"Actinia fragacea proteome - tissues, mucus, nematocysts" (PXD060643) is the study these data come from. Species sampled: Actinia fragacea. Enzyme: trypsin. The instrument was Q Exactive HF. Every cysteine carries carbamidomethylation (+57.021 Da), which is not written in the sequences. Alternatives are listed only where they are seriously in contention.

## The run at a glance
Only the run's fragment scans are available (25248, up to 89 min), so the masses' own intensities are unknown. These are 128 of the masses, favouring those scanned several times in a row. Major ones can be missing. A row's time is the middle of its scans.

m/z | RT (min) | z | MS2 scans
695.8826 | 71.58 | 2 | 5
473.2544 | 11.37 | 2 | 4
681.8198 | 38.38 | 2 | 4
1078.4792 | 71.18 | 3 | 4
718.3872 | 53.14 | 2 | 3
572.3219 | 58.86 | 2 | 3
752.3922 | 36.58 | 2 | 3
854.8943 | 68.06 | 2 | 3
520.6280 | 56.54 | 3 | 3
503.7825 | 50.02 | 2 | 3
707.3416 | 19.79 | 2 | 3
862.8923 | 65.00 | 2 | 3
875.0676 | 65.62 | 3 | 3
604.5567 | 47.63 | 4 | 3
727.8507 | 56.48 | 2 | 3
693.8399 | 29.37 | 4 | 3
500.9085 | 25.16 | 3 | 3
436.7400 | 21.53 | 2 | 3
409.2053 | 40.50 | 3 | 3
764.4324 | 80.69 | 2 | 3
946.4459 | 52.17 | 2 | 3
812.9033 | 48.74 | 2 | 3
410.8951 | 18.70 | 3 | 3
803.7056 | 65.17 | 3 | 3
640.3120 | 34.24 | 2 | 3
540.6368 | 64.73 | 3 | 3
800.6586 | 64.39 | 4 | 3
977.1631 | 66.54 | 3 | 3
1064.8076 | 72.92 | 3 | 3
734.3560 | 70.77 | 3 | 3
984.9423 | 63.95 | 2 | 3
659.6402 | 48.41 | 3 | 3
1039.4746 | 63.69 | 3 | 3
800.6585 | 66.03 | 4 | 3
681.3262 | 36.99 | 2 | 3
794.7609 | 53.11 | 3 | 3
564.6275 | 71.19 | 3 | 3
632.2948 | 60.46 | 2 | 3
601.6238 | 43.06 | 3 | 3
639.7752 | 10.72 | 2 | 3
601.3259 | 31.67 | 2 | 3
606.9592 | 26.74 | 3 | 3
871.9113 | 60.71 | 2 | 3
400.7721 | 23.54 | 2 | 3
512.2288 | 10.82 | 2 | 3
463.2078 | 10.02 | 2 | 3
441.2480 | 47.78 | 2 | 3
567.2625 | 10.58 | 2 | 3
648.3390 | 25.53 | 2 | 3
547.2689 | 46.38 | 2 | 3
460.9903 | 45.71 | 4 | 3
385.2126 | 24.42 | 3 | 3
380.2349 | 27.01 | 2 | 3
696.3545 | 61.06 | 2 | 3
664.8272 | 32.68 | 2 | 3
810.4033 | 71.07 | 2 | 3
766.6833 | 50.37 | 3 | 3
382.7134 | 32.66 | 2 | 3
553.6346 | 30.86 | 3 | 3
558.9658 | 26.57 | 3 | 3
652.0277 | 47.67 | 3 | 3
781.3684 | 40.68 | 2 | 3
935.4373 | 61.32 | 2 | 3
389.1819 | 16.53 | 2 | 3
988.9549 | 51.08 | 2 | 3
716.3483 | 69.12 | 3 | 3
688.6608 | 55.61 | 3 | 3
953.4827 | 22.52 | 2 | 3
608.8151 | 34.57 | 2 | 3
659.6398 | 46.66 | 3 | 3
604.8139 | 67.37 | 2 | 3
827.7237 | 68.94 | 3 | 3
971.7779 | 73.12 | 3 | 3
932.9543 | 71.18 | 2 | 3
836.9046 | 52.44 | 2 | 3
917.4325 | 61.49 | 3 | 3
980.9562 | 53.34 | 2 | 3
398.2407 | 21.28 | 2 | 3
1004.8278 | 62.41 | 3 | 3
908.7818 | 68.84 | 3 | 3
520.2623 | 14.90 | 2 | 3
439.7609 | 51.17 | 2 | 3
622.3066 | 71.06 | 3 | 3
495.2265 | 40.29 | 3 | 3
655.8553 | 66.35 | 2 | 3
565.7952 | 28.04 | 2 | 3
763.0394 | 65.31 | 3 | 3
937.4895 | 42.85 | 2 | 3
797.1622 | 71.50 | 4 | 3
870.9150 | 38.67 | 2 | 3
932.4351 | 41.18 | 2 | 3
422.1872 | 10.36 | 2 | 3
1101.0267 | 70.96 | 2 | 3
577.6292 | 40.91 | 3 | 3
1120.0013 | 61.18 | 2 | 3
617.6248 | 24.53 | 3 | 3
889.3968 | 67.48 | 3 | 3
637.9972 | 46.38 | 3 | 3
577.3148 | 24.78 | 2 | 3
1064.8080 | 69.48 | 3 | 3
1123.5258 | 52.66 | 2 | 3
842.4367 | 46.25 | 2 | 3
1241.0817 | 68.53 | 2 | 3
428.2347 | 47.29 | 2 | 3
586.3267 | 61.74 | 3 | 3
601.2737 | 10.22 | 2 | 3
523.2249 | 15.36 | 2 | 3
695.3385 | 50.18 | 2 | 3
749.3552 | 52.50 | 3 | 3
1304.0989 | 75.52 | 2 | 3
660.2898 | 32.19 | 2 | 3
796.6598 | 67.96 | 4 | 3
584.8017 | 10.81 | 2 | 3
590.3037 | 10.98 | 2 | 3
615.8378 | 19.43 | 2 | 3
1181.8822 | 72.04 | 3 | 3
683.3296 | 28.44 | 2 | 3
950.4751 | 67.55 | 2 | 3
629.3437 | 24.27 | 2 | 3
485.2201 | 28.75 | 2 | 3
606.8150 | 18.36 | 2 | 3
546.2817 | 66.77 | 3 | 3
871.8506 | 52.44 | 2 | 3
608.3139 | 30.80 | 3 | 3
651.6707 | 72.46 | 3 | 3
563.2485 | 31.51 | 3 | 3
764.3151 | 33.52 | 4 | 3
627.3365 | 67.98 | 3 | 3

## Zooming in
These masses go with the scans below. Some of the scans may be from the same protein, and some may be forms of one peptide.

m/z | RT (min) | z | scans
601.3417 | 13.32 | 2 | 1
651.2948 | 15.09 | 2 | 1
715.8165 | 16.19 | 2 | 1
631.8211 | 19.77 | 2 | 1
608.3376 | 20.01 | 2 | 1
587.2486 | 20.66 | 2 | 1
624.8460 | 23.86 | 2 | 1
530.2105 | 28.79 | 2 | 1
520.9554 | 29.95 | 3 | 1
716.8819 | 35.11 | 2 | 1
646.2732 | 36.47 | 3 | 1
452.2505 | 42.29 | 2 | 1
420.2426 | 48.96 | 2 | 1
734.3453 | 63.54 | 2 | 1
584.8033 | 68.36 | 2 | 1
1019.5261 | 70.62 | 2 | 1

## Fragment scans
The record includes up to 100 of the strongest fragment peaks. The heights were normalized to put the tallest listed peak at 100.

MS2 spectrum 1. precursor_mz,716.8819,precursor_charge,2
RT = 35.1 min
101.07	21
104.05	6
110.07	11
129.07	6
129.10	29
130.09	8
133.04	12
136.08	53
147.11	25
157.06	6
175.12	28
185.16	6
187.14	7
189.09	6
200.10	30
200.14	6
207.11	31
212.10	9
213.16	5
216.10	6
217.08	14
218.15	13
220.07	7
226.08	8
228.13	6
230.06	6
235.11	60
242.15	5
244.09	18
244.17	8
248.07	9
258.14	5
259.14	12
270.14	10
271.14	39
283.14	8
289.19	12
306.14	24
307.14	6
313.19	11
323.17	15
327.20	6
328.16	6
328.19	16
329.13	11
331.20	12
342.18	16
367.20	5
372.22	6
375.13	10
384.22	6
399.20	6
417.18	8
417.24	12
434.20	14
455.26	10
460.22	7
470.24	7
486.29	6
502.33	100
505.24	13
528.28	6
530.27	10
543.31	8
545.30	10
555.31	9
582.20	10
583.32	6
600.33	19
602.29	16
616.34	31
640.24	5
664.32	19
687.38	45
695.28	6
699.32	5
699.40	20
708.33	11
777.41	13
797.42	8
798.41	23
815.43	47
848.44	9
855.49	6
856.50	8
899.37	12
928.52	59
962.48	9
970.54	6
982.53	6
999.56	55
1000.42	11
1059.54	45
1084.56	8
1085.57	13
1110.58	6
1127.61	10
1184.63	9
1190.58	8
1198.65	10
Sequence: YAAQALQAAQQAAK [99%]
Protein: Uncharacterized protein LOC116289387 isoform X1 (LOC116289387, A0A6P8H6X5, Actinia tenebrosa)
Fragment assignments: {"Q immonium": 101.07, "y1-H2O": 129.10, "y1-NH3": 130.09, "Y immonium": 136.08, "y1": 147.11, "y2-H2O": 200.14, "a2": 207.11, "y2": 218.15, "b2": 235.11, "int. AAQ": 271.14, "y3": 289.19, "b3": 306.14, "int. QAL": 313.19, "int. AQQ": 328.16, "int. AAQA": 342.18, "int. AQAL": 384.22, "int. QAAQ": 399.20, "b4-NH3": 417.18, "y4": 417.24, "b4": 434.20, "b5": 505.24, "y5-NH3": 528.28, "y5": 545.30, "y6": 616.34, "y7": 687.38, "y8-NH3": 798.41, "y8": 815.43, "y9": 928.52, "y10-NH3": 982.53, "y10": 999.56, "y11-NH3": 1110.58, "y11": 1127.61, "y12": 1198.65}
Further peaks fit a co-eluting peptide: TDSETGFLCDCK, charge 2, m/z 716.79; its peaks: b2 217.08, y2 307.14, y4 582.20, y5 695.28, y7 899.37, y8 1000.42

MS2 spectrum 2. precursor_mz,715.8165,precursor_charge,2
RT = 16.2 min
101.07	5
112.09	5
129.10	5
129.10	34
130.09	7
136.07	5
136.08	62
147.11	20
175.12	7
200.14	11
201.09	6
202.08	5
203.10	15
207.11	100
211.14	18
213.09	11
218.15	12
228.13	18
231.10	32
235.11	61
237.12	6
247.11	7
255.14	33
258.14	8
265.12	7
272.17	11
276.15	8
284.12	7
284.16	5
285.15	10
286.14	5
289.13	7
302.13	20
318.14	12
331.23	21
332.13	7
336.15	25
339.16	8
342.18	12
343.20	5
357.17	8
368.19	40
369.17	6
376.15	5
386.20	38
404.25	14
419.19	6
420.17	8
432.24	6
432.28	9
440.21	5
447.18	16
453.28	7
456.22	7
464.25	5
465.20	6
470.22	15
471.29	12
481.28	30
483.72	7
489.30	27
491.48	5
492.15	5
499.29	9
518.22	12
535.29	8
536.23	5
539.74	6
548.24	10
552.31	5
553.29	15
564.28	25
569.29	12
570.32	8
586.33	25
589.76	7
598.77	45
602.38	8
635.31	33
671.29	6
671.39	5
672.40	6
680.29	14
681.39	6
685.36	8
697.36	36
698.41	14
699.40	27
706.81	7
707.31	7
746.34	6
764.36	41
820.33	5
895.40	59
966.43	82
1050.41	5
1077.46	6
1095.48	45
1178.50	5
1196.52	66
Sequence: not identified

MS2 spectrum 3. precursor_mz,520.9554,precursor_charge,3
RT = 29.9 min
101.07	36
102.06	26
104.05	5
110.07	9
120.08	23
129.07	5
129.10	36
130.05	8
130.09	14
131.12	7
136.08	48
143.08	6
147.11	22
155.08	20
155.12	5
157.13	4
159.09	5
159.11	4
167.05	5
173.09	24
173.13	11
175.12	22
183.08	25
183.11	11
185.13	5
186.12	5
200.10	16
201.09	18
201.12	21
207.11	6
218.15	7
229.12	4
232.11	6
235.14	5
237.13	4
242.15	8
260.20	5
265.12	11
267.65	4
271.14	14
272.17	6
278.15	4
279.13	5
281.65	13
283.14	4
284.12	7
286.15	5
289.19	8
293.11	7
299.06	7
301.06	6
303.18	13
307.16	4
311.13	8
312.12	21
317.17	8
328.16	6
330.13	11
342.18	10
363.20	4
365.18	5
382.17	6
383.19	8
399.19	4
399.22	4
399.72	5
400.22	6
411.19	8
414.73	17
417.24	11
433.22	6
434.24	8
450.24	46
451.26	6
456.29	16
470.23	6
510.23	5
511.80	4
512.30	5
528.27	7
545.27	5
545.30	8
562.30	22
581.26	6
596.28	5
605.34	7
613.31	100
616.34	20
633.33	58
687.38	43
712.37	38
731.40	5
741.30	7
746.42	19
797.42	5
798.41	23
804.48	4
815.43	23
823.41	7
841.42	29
Relative to scan 1, this peptide measures about 128.10 Da heavier. The peaks in common include scan 1's y1, y2, y3, y4, y5, y6, y7 and y8. Shifted by that mass: that scan's b2 to 363.20 (b3 here), b3 to 434.24 (b4 here), b4 to 562.30 (b5 here), b5 to 633.33 (b6 here).
Sequence: KYAAQALQAAQQAAK [99%]
Protein: Uncharacterized protein LOC116289387 isoform X1 (LOC116289387, A0A6P8H6X5, Actinia tenebrosa)
Fragment assignments: {"Q immonium": 101.07, "y1-H2O": 129.10, "y1-NH3": 130.09, "Y immonium": 136.08, "y1": 147.11, "y2-NH3": 201.12, "y2": 218.15, "int. AAQ": 271.14, "b5++": 281.65, "y3": 289.19, "b6++": 317.17, "int. AQQ": 328.16, "int. AAQA": 342.18, "b3": 363.20, "y4-NH3": 400.22, "y4": 417.24, "b4": 434.24, "y5-NH3": 528.27, "b5-NH3": 545.27, "y5": 545.30, "b5": 562.30, "a6": 605.34, "y6": 616.34, "b6": 633.33, "y7": 687.38, "b7": 746.42, "y8-NH3": 798.41, "y8": 815.43}
Further peaks fit a co-eluting peptide: EAEVYFQR, charge 2, m/z 521.25; its peaks: y1 175.12, b2 201.09, y2 303.18, b3 330.13, y3 450.24, y4 613.31, y5 712.37, y6 841.42

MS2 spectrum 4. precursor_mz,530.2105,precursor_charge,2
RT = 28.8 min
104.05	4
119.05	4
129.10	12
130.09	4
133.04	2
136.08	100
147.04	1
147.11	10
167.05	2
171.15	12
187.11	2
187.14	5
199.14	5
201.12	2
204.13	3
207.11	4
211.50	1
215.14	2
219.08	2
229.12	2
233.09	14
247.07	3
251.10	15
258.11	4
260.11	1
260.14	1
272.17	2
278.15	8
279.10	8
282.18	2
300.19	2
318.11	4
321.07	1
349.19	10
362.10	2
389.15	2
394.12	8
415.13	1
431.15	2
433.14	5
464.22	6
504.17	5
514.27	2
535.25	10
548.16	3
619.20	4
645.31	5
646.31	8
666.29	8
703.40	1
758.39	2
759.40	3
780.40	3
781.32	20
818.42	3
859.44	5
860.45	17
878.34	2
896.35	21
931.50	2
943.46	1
Sequence: YDDMADAMK [99%]
Protein: 14-3-3-like protein 2 (LOC116286467, A0A6P8H7Y1, Actinia tenebrosa)
Fragment assignments: {"M immonium": 104.05, "y1-H2O": 129.10, "y1-NH3": 130.09, "Y immonium": 136.08, "y1": 147.11, "int. DM-CO": 219.08, "int. DM": 247.07, "a2": 251.10, "int. ADA": 258.11, "y2-H2O": 260.14, "y2": 278.15, "b2": 279.10, "int. DMA": 318.11, "y3": 349.19, "int. DDM": 362.10, "int. MADA": 389.15, "b3": 394.12, "int. DDMA": 433.14, "y4": 464.22, "y5": 535.25, "y6": 666.29, "y7": 781.32, "y8-H2O": 878.34, "y8": 896.35}
Further peaks fit a co-eluting peptide: VVTIMQNPR, charge 2, m/z 529.30; its peaks: b2 199.14, y2 272.17, b3 300.19, y4 514.27, y5 645.31, y6 758.39, y7 859.44

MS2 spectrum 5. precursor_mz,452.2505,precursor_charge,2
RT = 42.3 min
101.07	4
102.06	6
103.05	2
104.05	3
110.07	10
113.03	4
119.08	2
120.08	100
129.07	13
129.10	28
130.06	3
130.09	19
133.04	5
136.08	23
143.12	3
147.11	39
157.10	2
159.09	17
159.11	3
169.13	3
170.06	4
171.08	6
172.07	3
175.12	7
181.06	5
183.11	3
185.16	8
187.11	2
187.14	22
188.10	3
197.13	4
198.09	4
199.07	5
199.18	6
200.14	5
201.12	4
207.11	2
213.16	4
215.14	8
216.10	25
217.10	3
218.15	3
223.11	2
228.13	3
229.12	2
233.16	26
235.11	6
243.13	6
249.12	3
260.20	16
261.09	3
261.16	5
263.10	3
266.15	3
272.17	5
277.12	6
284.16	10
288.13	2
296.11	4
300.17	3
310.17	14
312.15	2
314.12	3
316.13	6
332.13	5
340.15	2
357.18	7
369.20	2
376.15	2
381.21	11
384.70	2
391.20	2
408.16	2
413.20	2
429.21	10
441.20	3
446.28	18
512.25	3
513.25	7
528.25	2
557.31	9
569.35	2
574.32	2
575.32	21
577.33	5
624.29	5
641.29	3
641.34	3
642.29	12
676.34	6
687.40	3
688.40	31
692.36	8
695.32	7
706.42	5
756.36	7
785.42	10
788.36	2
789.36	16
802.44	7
Sequence: TNIEWLK [99%]
Protein: Aminopeptidase (LOC116296265, A0A6P8I5A7, Actinia tenebrosa)
Fragment assignments: {"E immonium": 102.06, "y1-H2O": 129.10, "y1-NH3": 130.09, "y1": 147.11, "W immonium": 159.09, "a2": 188.10, "b2-H2O": 198.09, "b2-NH3": 199.07, "b2": 216.10, "y2": 260.20, "b3-NH3": 312.15, "int. NIE": 357.18, "int. IEW": 429.21, "b4-NH3": 441.20, "y3": 446.28, "y4-H2O": 557.31, "y4": 575.32, "y5": 688.40, "y6-NH3": 785.42, "y6": 802.44}

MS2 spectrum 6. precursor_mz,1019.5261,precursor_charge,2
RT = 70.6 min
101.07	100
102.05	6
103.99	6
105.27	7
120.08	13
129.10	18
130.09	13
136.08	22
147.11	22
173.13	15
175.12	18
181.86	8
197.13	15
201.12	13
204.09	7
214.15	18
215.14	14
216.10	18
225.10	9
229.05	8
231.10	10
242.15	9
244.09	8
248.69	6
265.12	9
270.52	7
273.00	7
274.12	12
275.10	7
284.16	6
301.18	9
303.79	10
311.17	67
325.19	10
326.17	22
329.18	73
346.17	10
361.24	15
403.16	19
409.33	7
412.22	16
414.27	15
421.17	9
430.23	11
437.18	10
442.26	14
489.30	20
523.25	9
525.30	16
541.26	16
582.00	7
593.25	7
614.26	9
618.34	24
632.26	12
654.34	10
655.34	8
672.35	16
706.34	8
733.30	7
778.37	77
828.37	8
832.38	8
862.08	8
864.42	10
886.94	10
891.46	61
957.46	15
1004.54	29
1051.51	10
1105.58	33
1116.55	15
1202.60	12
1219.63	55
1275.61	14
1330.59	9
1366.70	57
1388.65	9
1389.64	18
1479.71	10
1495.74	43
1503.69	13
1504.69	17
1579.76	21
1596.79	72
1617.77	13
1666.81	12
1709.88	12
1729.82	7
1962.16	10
Sequence: LSQLTEFNTLICEQTIK [99%]
Protein: Phospholipase A2 (LOC116302301, A0A6P8IKW3, Actinia tenebrosa)
Fragment assignments: {"Q immonium": 101.07, "E immonium": 102.05, "F immonium": 120.08, "y1-H2O": 129.10, "y1-NH3": 130.09, "y1": 147.11, "a2": 173.13, "int. LT-H2O": 197.13, "b2": 201.12, "int. QL-CO": 214.15, "int. LT": 215.14, "int. SQ": 216.10, "int. TE": 231.10, "int. QL": 242.15, "int. IC": 274.12, "a3": 301.18, "b3-H2O": 311.17, "b3": 329.18, "y3": 361.24, "int. ICE": 403.16, "a4": 414.27, "int. SQLT": 430.23, "b4": 442.26, "y4": 489.30, "b5-H2O": 525.30, "y5": 618.34, "b6-H2O": 654.34, "b6": 672.35, "y6": 778.37, "y7": 891.46, "y8": 1004.54, "y9": 1105.58, "y10-NH3": 1202.60, "y10": 1219.63, "y11": 1366.70, "y12": 1495.74, "y13-NH3": 1579.76, "y13": 1596.79, "y14": 1709.88}

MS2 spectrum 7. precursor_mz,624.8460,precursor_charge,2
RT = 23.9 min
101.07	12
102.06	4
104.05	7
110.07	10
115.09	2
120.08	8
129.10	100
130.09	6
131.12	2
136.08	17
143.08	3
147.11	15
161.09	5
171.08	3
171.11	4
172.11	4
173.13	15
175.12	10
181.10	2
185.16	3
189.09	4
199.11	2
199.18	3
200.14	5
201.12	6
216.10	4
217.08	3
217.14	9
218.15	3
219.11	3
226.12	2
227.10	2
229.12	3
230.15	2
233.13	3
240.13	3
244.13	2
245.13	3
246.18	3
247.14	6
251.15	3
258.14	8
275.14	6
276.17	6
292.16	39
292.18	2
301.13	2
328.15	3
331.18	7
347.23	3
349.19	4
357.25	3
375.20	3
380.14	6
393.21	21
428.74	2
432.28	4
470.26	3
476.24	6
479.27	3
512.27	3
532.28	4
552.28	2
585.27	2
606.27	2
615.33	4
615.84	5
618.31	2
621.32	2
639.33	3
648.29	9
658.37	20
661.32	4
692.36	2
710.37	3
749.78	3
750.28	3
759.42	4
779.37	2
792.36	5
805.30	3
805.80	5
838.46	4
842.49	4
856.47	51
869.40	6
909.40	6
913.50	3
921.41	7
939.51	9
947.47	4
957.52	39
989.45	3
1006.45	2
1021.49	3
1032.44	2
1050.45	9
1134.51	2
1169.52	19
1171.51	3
Sequence: none found

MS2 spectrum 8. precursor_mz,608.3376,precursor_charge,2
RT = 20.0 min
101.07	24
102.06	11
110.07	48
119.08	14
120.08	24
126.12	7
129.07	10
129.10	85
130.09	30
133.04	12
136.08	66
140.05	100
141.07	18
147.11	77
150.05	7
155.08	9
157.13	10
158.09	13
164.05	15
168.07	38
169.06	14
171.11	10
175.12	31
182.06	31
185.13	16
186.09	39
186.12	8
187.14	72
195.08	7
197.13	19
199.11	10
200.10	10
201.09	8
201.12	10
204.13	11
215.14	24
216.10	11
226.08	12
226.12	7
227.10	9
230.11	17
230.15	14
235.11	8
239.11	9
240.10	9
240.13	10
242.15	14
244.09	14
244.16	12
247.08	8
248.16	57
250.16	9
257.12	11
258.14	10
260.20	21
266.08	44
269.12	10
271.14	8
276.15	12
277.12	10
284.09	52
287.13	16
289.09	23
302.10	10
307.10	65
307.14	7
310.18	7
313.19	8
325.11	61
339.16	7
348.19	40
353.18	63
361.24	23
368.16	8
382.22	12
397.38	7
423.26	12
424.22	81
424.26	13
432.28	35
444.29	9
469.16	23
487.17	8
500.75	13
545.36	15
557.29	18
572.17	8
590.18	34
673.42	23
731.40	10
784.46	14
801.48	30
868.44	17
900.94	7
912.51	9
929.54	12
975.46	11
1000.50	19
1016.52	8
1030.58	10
Sequence: ANTQQQIAITK [99%]
Protein: RNA helicase (LOC116301428, A0A6P8II20, Actinia tenebrosa)
Fragment assignments: {"Q immonium": 101.07, "y1-H2O": 129.10, "y1-NH3": 130.09, "y1": 147.11, "a2": 158.09, "b2-NH3": 169.06, "b2": 186.09, "y2-H2O": 230.15, "y2": 248.16, "b3-H2O": 269.12, "b3": 287.13, "int. QIA": 313.19, "y3": 361.24, "y4": 432.28, "y5": 545.36, "y6": 673.42, "y7-NH3": 784.46, "y7": 801.48, "y8-NH3": 912.51, "y8": 929.54, "y9": 1030.58}

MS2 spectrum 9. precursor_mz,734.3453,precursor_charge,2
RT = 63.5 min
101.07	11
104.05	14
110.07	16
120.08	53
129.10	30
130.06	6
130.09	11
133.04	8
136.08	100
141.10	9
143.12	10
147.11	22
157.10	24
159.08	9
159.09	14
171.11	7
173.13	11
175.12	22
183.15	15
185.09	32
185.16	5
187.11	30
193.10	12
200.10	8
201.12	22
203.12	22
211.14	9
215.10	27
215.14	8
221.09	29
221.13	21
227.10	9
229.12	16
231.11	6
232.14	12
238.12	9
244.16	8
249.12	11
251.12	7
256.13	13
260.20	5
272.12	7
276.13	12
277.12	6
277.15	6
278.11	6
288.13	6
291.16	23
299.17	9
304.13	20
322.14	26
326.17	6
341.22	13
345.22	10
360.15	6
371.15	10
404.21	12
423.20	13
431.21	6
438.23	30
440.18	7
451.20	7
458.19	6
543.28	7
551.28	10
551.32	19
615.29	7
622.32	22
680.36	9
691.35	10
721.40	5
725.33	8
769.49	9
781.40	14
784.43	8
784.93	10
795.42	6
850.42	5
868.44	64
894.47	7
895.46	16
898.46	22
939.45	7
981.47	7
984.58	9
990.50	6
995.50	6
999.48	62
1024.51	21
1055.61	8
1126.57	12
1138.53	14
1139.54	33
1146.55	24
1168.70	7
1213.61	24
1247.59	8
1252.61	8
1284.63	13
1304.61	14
Sequence: YGTFMSTELFGSK [99%]
Protein: Phospholipase A2 (LOC116302301, A0A6P8IKW3, Actinia tenebrosa)
Fragment assignments: {"M immonium": 104.05, "F immonium": 120.08, "y1-H2O": 129.10, "y1-NH3": 130.09, "Y immonium": 136.08, "y1": 147.11, "a2": 193.10, "b2": 221.09, "y3": 291.16, "b3-H2O": 304.13, "b3": 322.14, "int. STEL": 431.21, "y4": 438.23, "b4-H2O": 451.20, "y5": 551.32, "y11-H2O++": 615.29, "y6": 680.36, "precursor-H2O++": 725.33, "y7": 781.40, "y8-H2O": 850.42, "y8": 868.44, "y9-H2O": 981.47, "y9": 999.48, "y10": 1146.55, "y11": 1247.59, "y12": 1304.61}
Further peaks fit a co-eluting peptide: SPASDLYIAFGEAK, charge 2, m/z 734.87; its peaks: b2 185.09, b3 256.13, y4 404.21, b5 458.19, y5 551.28, y6 622.32, y8 898.46, y10 1126.57, y11 1213.61

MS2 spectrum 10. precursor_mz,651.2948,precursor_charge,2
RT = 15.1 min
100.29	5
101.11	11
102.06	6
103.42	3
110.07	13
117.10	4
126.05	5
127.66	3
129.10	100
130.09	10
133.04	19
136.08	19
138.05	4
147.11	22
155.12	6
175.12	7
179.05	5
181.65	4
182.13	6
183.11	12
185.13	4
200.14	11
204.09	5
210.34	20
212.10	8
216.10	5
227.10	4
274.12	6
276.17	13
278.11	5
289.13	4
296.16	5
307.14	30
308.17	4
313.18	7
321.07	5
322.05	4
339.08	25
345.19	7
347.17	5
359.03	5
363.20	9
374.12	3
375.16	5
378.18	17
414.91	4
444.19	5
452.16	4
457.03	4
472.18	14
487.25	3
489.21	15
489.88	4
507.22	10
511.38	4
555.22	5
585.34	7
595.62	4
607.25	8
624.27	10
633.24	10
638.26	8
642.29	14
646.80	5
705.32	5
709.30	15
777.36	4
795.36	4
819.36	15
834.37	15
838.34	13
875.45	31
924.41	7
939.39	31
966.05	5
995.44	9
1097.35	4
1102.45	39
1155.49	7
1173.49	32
Sequence: KAYTEAMEACK [99%]
Protein: 14-3-3-like protein 2 (LOC116286467, A0A6P8H7Y1, Actinia tenebrosa)
Fragment assignments: {"a1": 101.11, "E immonium": 102.06, "y1-H2O": 129.10, "y1-NH3": 130.09, "C(cam) immonium": 133.04, "Y immonium": 136.08, "y1": 147.11, "b2-H2O": 182.13, "b2-NH3": 183.11, "b2": 200.14, "y2-H2O": 289.13, "y2": 307.14, "b3-H2O": 345.19, "b3": 363.20, "y3": 378.18, "y4-H2O": 489.21, "y4": 507.22, "y5": 638.26, "precursor-H2O++": 642.29, "y6": 709.30, "b7-H2O": 777.36, "b7": 795.36, "y7": 838.34, "b8": 924.41, "y8": 939.39, "b9": 995.44, "y9": 1102.45, "y10": 1173.49}

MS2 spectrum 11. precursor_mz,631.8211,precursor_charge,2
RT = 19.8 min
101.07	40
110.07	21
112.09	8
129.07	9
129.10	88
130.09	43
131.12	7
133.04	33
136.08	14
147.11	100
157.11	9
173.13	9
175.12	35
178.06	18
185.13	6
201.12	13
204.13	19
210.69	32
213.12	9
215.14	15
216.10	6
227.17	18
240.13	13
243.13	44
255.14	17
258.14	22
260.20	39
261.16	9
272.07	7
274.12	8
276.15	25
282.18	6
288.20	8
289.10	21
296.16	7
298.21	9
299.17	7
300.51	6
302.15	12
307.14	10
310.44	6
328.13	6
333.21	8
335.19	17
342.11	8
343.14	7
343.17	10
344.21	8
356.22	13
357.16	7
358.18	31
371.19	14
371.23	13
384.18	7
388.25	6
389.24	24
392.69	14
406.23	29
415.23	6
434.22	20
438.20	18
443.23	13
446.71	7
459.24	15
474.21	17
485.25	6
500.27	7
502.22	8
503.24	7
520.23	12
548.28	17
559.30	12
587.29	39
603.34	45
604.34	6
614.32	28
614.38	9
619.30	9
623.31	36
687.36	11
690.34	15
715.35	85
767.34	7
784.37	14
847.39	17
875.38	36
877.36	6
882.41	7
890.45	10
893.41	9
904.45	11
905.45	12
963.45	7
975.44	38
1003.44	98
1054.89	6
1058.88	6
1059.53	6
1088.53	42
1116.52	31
Sequence: RGEMLQCQIK [99%]
Protein: Uncharacterized protein LOC116289387 isoform X1 (LOC116289387, A0A6P8H6X5, Actinia tenebrosa)
Fragment assignments: {"Q immonium": 101.07, "R-NH3 immonium": 112.09, "y1-H2O": 129.10, "y1-NH3": 130.09, "C(cam) immonium": 133.04, "y1": 147.11, "y2": 260.20, "b3": 343.17, "b6++": 358.18, "y3-NH3": 371.23, "y3": 388.25, "b7++": 438.20, "b4": 474.21, "b8++": 502.22, "y4": 548.28, "a5": 559.30, "b5": 587.29, "precursor-NH3++": 623.31, "a6": 687.36, "b6": 715.35, "a7": 847.39, "b7": 875.38, "a8": 975.44, "b8": 1003.44, "a9": 1088.53, "b9": 1116.52}

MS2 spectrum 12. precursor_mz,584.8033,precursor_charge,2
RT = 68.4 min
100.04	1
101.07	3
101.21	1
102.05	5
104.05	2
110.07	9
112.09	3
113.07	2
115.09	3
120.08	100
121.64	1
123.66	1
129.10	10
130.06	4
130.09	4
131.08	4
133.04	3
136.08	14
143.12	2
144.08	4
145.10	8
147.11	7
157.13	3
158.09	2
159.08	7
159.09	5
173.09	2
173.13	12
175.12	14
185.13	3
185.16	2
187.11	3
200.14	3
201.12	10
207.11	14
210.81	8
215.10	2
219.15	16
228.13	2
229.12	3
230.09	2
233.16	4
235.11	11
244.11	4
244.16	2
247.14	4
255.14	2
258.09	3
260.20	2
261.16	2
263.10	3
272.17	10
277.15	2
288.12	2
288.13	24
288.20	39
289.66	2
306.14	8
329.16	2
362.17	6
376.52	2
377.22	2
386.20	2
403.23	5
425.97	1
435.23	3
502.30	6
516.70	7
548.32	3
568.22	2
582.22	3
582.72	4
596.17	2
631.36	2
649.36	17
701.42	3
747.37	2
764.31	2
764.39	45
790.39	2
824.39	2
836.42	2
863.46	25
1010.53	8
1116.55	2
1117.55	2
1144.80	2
Sequence: ASFVDFVDIR [99%]
Protein: LOW QUALITY PROTEIN: msx2-interacting protein-like (LOC116297528, A0A6P8I949, Actinia tenebrosa)
Fragment assignments: {"R-NH3 immonium": 112.09, "F immonium": 120.08, "a2": 131.08, "y1-NH3": 158.09, "b2": 159.08, "y1": 175.12, "int. VD-CO": 187.11, "int. DI-CO": 201.12, "int. SF-CO": 207.11, "int. VD": 215.10, "int. FV-CO": 219.15, "int. DI": 229.12, "int. SF": 235.11, "int. FV": 247.14, "int. DF": 263.10, "b3-H2O": 288.13, "y2": 288.20, "b3": 306.14, "int. FVD": 362.17, "y3-NH3": 386.20, "y3": 403.23, "y4": 502.30, "y5-H2O": 631.36, "y5": 649.36, "y6-NH3": 747.37, "y6": 764.39, "y7": 863.46, "y8": 1010.53}

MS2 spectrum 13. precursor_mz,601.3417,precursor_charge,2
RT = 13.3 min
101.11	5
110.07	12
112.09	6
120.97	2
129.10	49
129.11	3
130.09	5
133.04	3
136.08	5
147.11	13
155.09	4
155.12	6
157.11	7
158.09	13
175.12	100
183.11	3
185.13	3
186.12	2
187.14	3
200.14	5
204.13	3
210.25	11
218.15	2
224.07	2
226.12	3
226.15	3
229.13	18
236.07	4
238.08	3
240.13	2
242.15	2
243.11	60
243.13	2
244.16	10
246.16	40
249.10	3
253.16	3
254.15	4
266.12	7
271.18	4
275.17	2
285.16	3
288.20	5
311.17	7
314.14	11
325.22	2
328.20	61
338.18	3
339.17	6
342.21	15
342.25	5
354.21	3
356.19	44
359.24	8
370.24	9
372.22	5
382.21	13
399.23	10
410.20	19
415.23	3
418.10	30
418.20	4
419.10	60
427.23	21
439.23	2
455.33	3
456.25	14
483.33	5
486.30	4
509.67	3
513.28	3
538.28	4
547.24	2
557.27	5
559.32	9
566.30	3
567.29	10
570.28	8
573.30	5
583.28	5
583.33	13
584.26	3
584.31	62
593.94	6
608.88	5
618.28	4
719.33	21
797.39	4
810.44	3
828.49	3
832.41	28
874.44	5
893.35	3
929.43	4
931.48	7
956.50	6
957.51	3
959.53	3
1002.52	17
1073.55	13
Sequence: unassigned

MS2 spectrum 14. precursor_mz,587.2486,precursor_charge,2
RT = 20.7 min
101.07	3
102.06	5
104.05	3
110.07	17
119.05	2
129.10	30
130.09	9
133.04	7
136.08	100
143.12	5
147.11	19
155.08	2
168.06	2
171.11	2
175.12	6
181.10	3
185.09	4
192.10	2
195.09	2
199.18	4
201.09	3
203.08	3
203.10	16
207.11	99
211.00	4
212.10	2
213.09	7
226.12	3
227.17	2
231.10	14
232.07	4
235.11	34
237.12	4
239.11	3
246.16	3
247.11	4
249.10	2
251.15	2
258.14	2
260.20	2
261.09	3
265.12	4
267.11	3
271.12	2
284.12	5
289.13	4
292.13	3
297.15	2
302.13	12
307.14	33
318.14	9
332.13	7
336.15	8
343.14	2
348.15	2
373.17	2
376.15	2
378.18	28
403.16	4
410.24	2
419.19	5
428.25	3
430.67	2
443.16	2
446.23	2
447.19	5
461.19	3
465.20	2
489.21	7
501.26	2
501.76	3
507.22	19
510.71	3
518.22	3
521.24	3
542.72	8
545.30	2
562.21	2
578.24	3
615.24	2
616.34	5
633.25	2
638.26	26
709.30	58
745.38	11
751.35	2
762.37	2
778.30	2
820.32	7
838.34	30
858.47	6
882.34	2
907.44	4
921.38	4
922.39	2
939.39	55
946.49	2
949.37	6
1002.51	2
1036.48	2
Against scan 10, this peptide measures about 128.09 Da lighter. Recurring here: scan 10's y1, y2, y3, y4, y5, y6, y7 and y8. Shifted by that mass: that scan's b3 to 235.11 (b2 here).
Sequence: AYTEAMEACK [99%]
Protein: 14-3-3-like protein 2 (LOC116286467, A0A6P8H7Y1, Actinia tenebrosa)
Fragment assignments: {"E immonium": 102.06, "M immonium": 104.05, "y1-H2O": 129.10, "y1-NH3": 130.09, "C(cam) immonium": 133.04, "Y immonium": 136.08, "y1": 147.11, "int. EA": 201.09, "int. AM": 203.08, "int. TE-CO": 203.10, "a2": 207.11, "int. TE-H2O": 213.09, "int. TE": 231.10, "int. AC": 232.07, "b2": 235.11, "int. YT-CO": 237.12, "int. YT-H2O": 247.11, "int. ME": 261.09, "int. YT": 265.12, "int. TEA-H2O": 284.12, "y2-H2O": 289.13, "int. TEA": 302.13, "y2": 307.14, "b3-H2O": 318.14, "int. EAM": 332.13, "b3": 336.15, "y3": 378.18, "int. AMEA": 403.16, "b4-H2O": 447.19, "y8-H2O++": 461.19, "b4": 465.20, "y4-H2O": 489.21, "y4": 507.22, "b5-H2O": 518.22, "y9-H2O++": 542.72, "precursor-H2O++": 578.24, "y5": 638.26, "y6": 709.30, "b7-H2O": 778.30, "y7-H2O": 820.32, "y7": 838.34, "y8-H2O": 921.38, "y8": 939.39}

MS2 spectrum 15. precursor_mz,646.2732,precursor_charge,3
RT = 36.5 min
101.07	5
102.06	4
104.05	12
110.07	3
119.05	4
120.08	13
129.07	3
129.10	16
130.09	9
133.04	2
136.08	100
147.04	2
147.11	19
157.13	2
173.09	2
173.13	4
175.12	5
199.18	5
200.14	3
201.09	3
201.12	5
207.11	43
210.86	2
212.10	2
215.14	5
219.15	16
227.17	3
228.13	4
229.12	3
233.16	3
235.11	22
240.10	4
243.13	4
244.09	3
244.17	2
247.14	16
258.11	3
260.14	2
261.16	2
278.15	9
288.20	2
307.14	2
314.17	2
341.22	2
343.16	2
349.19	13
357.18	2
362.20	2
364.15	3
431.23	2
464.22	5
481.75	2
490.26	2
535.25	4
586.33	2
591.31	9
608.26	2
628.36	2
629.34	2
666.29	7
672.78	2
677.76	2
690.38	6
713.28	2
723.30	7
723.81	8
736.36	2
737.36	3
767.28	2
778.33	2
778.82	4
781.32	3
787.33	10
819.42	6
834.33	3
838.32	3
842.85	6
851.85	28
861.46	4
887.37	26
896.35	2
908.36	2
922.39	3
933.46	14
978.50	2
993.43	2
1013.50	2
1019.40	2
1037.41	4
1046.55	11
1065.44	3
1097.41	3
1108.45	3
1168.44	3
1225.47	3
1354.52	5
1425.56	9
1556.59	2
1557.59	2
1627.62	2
Relative to scan 4, the neutral mass is about 877.39 Da heavier. The peaks in common include that scan's y1, y2, y3, y4, y5, y6, y7 and y8.
Sequence: YAEQTERYDDMADAMK [99%]
Protein: 14-3-3-like protein 2 (LOC116286467, A0A6P8H7Y1, Actinia tenebrosa)
Fragment assignments: {"Q immonium": 101.07, "E immonium": 102.06, "M immonium": 104.05, "y1-H2O": 129.10, "y1-NH3": 130.09, "Y immonium": 136.08, "y1": 147.11, "int. AE-CO": 173.09, "int. AE": 201.09, "a2": 207.11, "b2": 235.11, "int. EQ-H2O": 240.10, "int. EQ": 258.11, "y2-H2O": 260.14, "y2": 278.15, "y3": 349.19, "b3": 364.15, "y4": 464.22, "y5": 535.25, "y10++": 608.26, "y6": 666.29, "y11++": 672.78, "y12++": 723.30, "y12++ 13C": 723.81, "y13-H2O++": 778.33, "y13-NH3++": 778.82, "y7": 781.32, "y13++": 787.33, "y14-H2O++": 842.85, "y14++": 851.85, "y15++": 887.37, "y8": 896.35}

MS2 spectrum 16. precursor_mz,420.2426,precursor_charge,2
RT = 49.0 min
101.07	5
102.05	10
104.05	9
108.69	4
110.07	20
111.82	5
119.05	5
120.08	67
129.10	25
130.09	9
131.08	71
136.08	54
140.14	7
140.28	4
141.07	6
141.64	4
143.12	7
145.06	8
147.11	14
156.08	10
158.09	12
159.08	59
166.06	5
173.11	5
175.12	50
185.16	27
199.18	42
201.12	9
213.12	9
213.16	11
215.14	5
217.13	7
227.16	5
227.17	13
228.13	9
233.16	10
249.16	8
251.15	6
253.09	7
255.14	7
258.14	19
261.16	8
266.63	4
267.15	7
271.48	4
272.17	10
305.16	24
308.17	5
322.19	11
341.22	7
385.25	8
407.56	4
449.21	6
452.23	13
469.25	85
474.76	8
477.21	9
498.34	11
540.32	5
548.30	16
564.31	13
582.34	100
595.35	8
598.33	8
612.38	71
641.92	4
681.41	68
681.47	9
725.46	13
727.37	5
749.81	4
Sequence: SAVIFFR [90%]; alternatively SAVLFFR [10%]
The I/L forms fit the peaks equally well.
Protein: LOW QUALITY PROTEIN: msx2-interacting protein-like (LOC116297528, A0A6P8I949, Actinia tenebrosa)
Fragment assignments (best match): {"F immonium": 120.08, "a2": 131.08, "b2-H2O": 141.07, "y1-NH3": 158.09, "b2": 159.08, "y1": 175.12, "int. VI-CO": 185.16, "int. VI": 213.16, "int. IF-CO": 233.16, "b3": 258.14, "int. IF": 261.16, "y2-NH3": 305.16, "y2": 322.19, "y3-NH3": 452.23, "y3": 469.25, "y4": 582.34, "y5": 681.41}

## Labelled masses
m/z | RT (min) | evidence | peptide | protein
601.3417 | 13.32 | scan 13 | unknown | -
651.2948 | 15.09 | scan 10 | KAYTEAMEACK | 14-3-3-like protein 2 (A0A6P8H7Y1)
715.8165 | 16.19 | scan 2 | unknown | -
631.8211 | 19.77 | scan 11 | RGEMLQCQIK | Uncharacterized protein LOC116289387 isoform X1 (A0A6P8H6X5)
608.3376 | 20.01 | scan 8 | ANTQQQIAITK | RNA helicase (A0A6P8II20)
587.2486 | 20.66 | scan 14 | AYTEAMEACK | 14-3-3-like protein 2 (A0A6P8H7Y1)
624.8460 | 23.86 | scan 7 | unknown | -
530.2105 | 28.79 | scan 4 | YDDMADAMK | 14-3-3-like protein 2 (A0A6P8H7Y1)
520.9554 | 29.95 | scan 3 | KYAAQALQAAQQAAK | Uncharacterized protein LOC116289387 isoform X1 (A0A6P8H6X5)
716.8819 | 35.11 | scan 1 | YAAQALQAAQQAAK | Uncharacterized protein LOC116289387 isoform X1 (A0A6P8H6X5)
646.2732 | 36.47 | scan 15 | YAEQTERYDDMADAMK | 14-3-3-like protein 2 (A0A6P8H7Y1)
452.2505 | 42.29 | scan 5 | TNIEWLK | Aminopeptidase (A0A6P8I5A7)
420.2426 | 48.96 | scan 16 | SAVIFFR | LOW QUALITY PROTEIN: msx2-interacting protein-like (A0A6P8I949)
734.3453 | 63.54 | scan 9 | YGTFMSTELFGSK | Phospholipase A2 (A0A6P8IKW3)
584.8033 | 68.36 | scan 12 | ASFVDFVDIR | LOW QUALITY PROTEIN: msx2-interacting protein-like (A0A6P8I949)
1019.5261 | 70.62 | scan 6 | LSQLTEFNTLICEQTIK | Phospholipase A2 (A0A6P8IKW3)

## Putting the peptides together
- Scans 1, 3 and 11: 3 peptides of Uncharacterized protein LOC116289387 isoform X1 (LOC116289387, A0A6P8H6X5, Actinia tenebrosa). These scans cover residues 78-92 and 257-266 of its 415 residues.
- Scans 4, 10, 14 and 15: 4 peptides of 14-3-3-like protein 2 (LOC116286467, A0A6P8H7Y1, Actinia tenebrosa). These scans cover residues 14-29 and 149-159 of its 242 residues.
- Scans 6 and 9: 2 peptides of Phospholipase A2 (LOC116302301, A0A6P8IKW3, Actinia tenebrosa). These scans cover residues 352-364 and 679-695 of its 730 residues.
- Scans 12 and 16: 2 peptides of LOW QUALITY PROTEIN: msx2-interacting protein-like (LOC116297528, A0A6P8I949, Actinia tenebrosa). These scans cover residues 48-57 and 279-285 of its 1260 residues.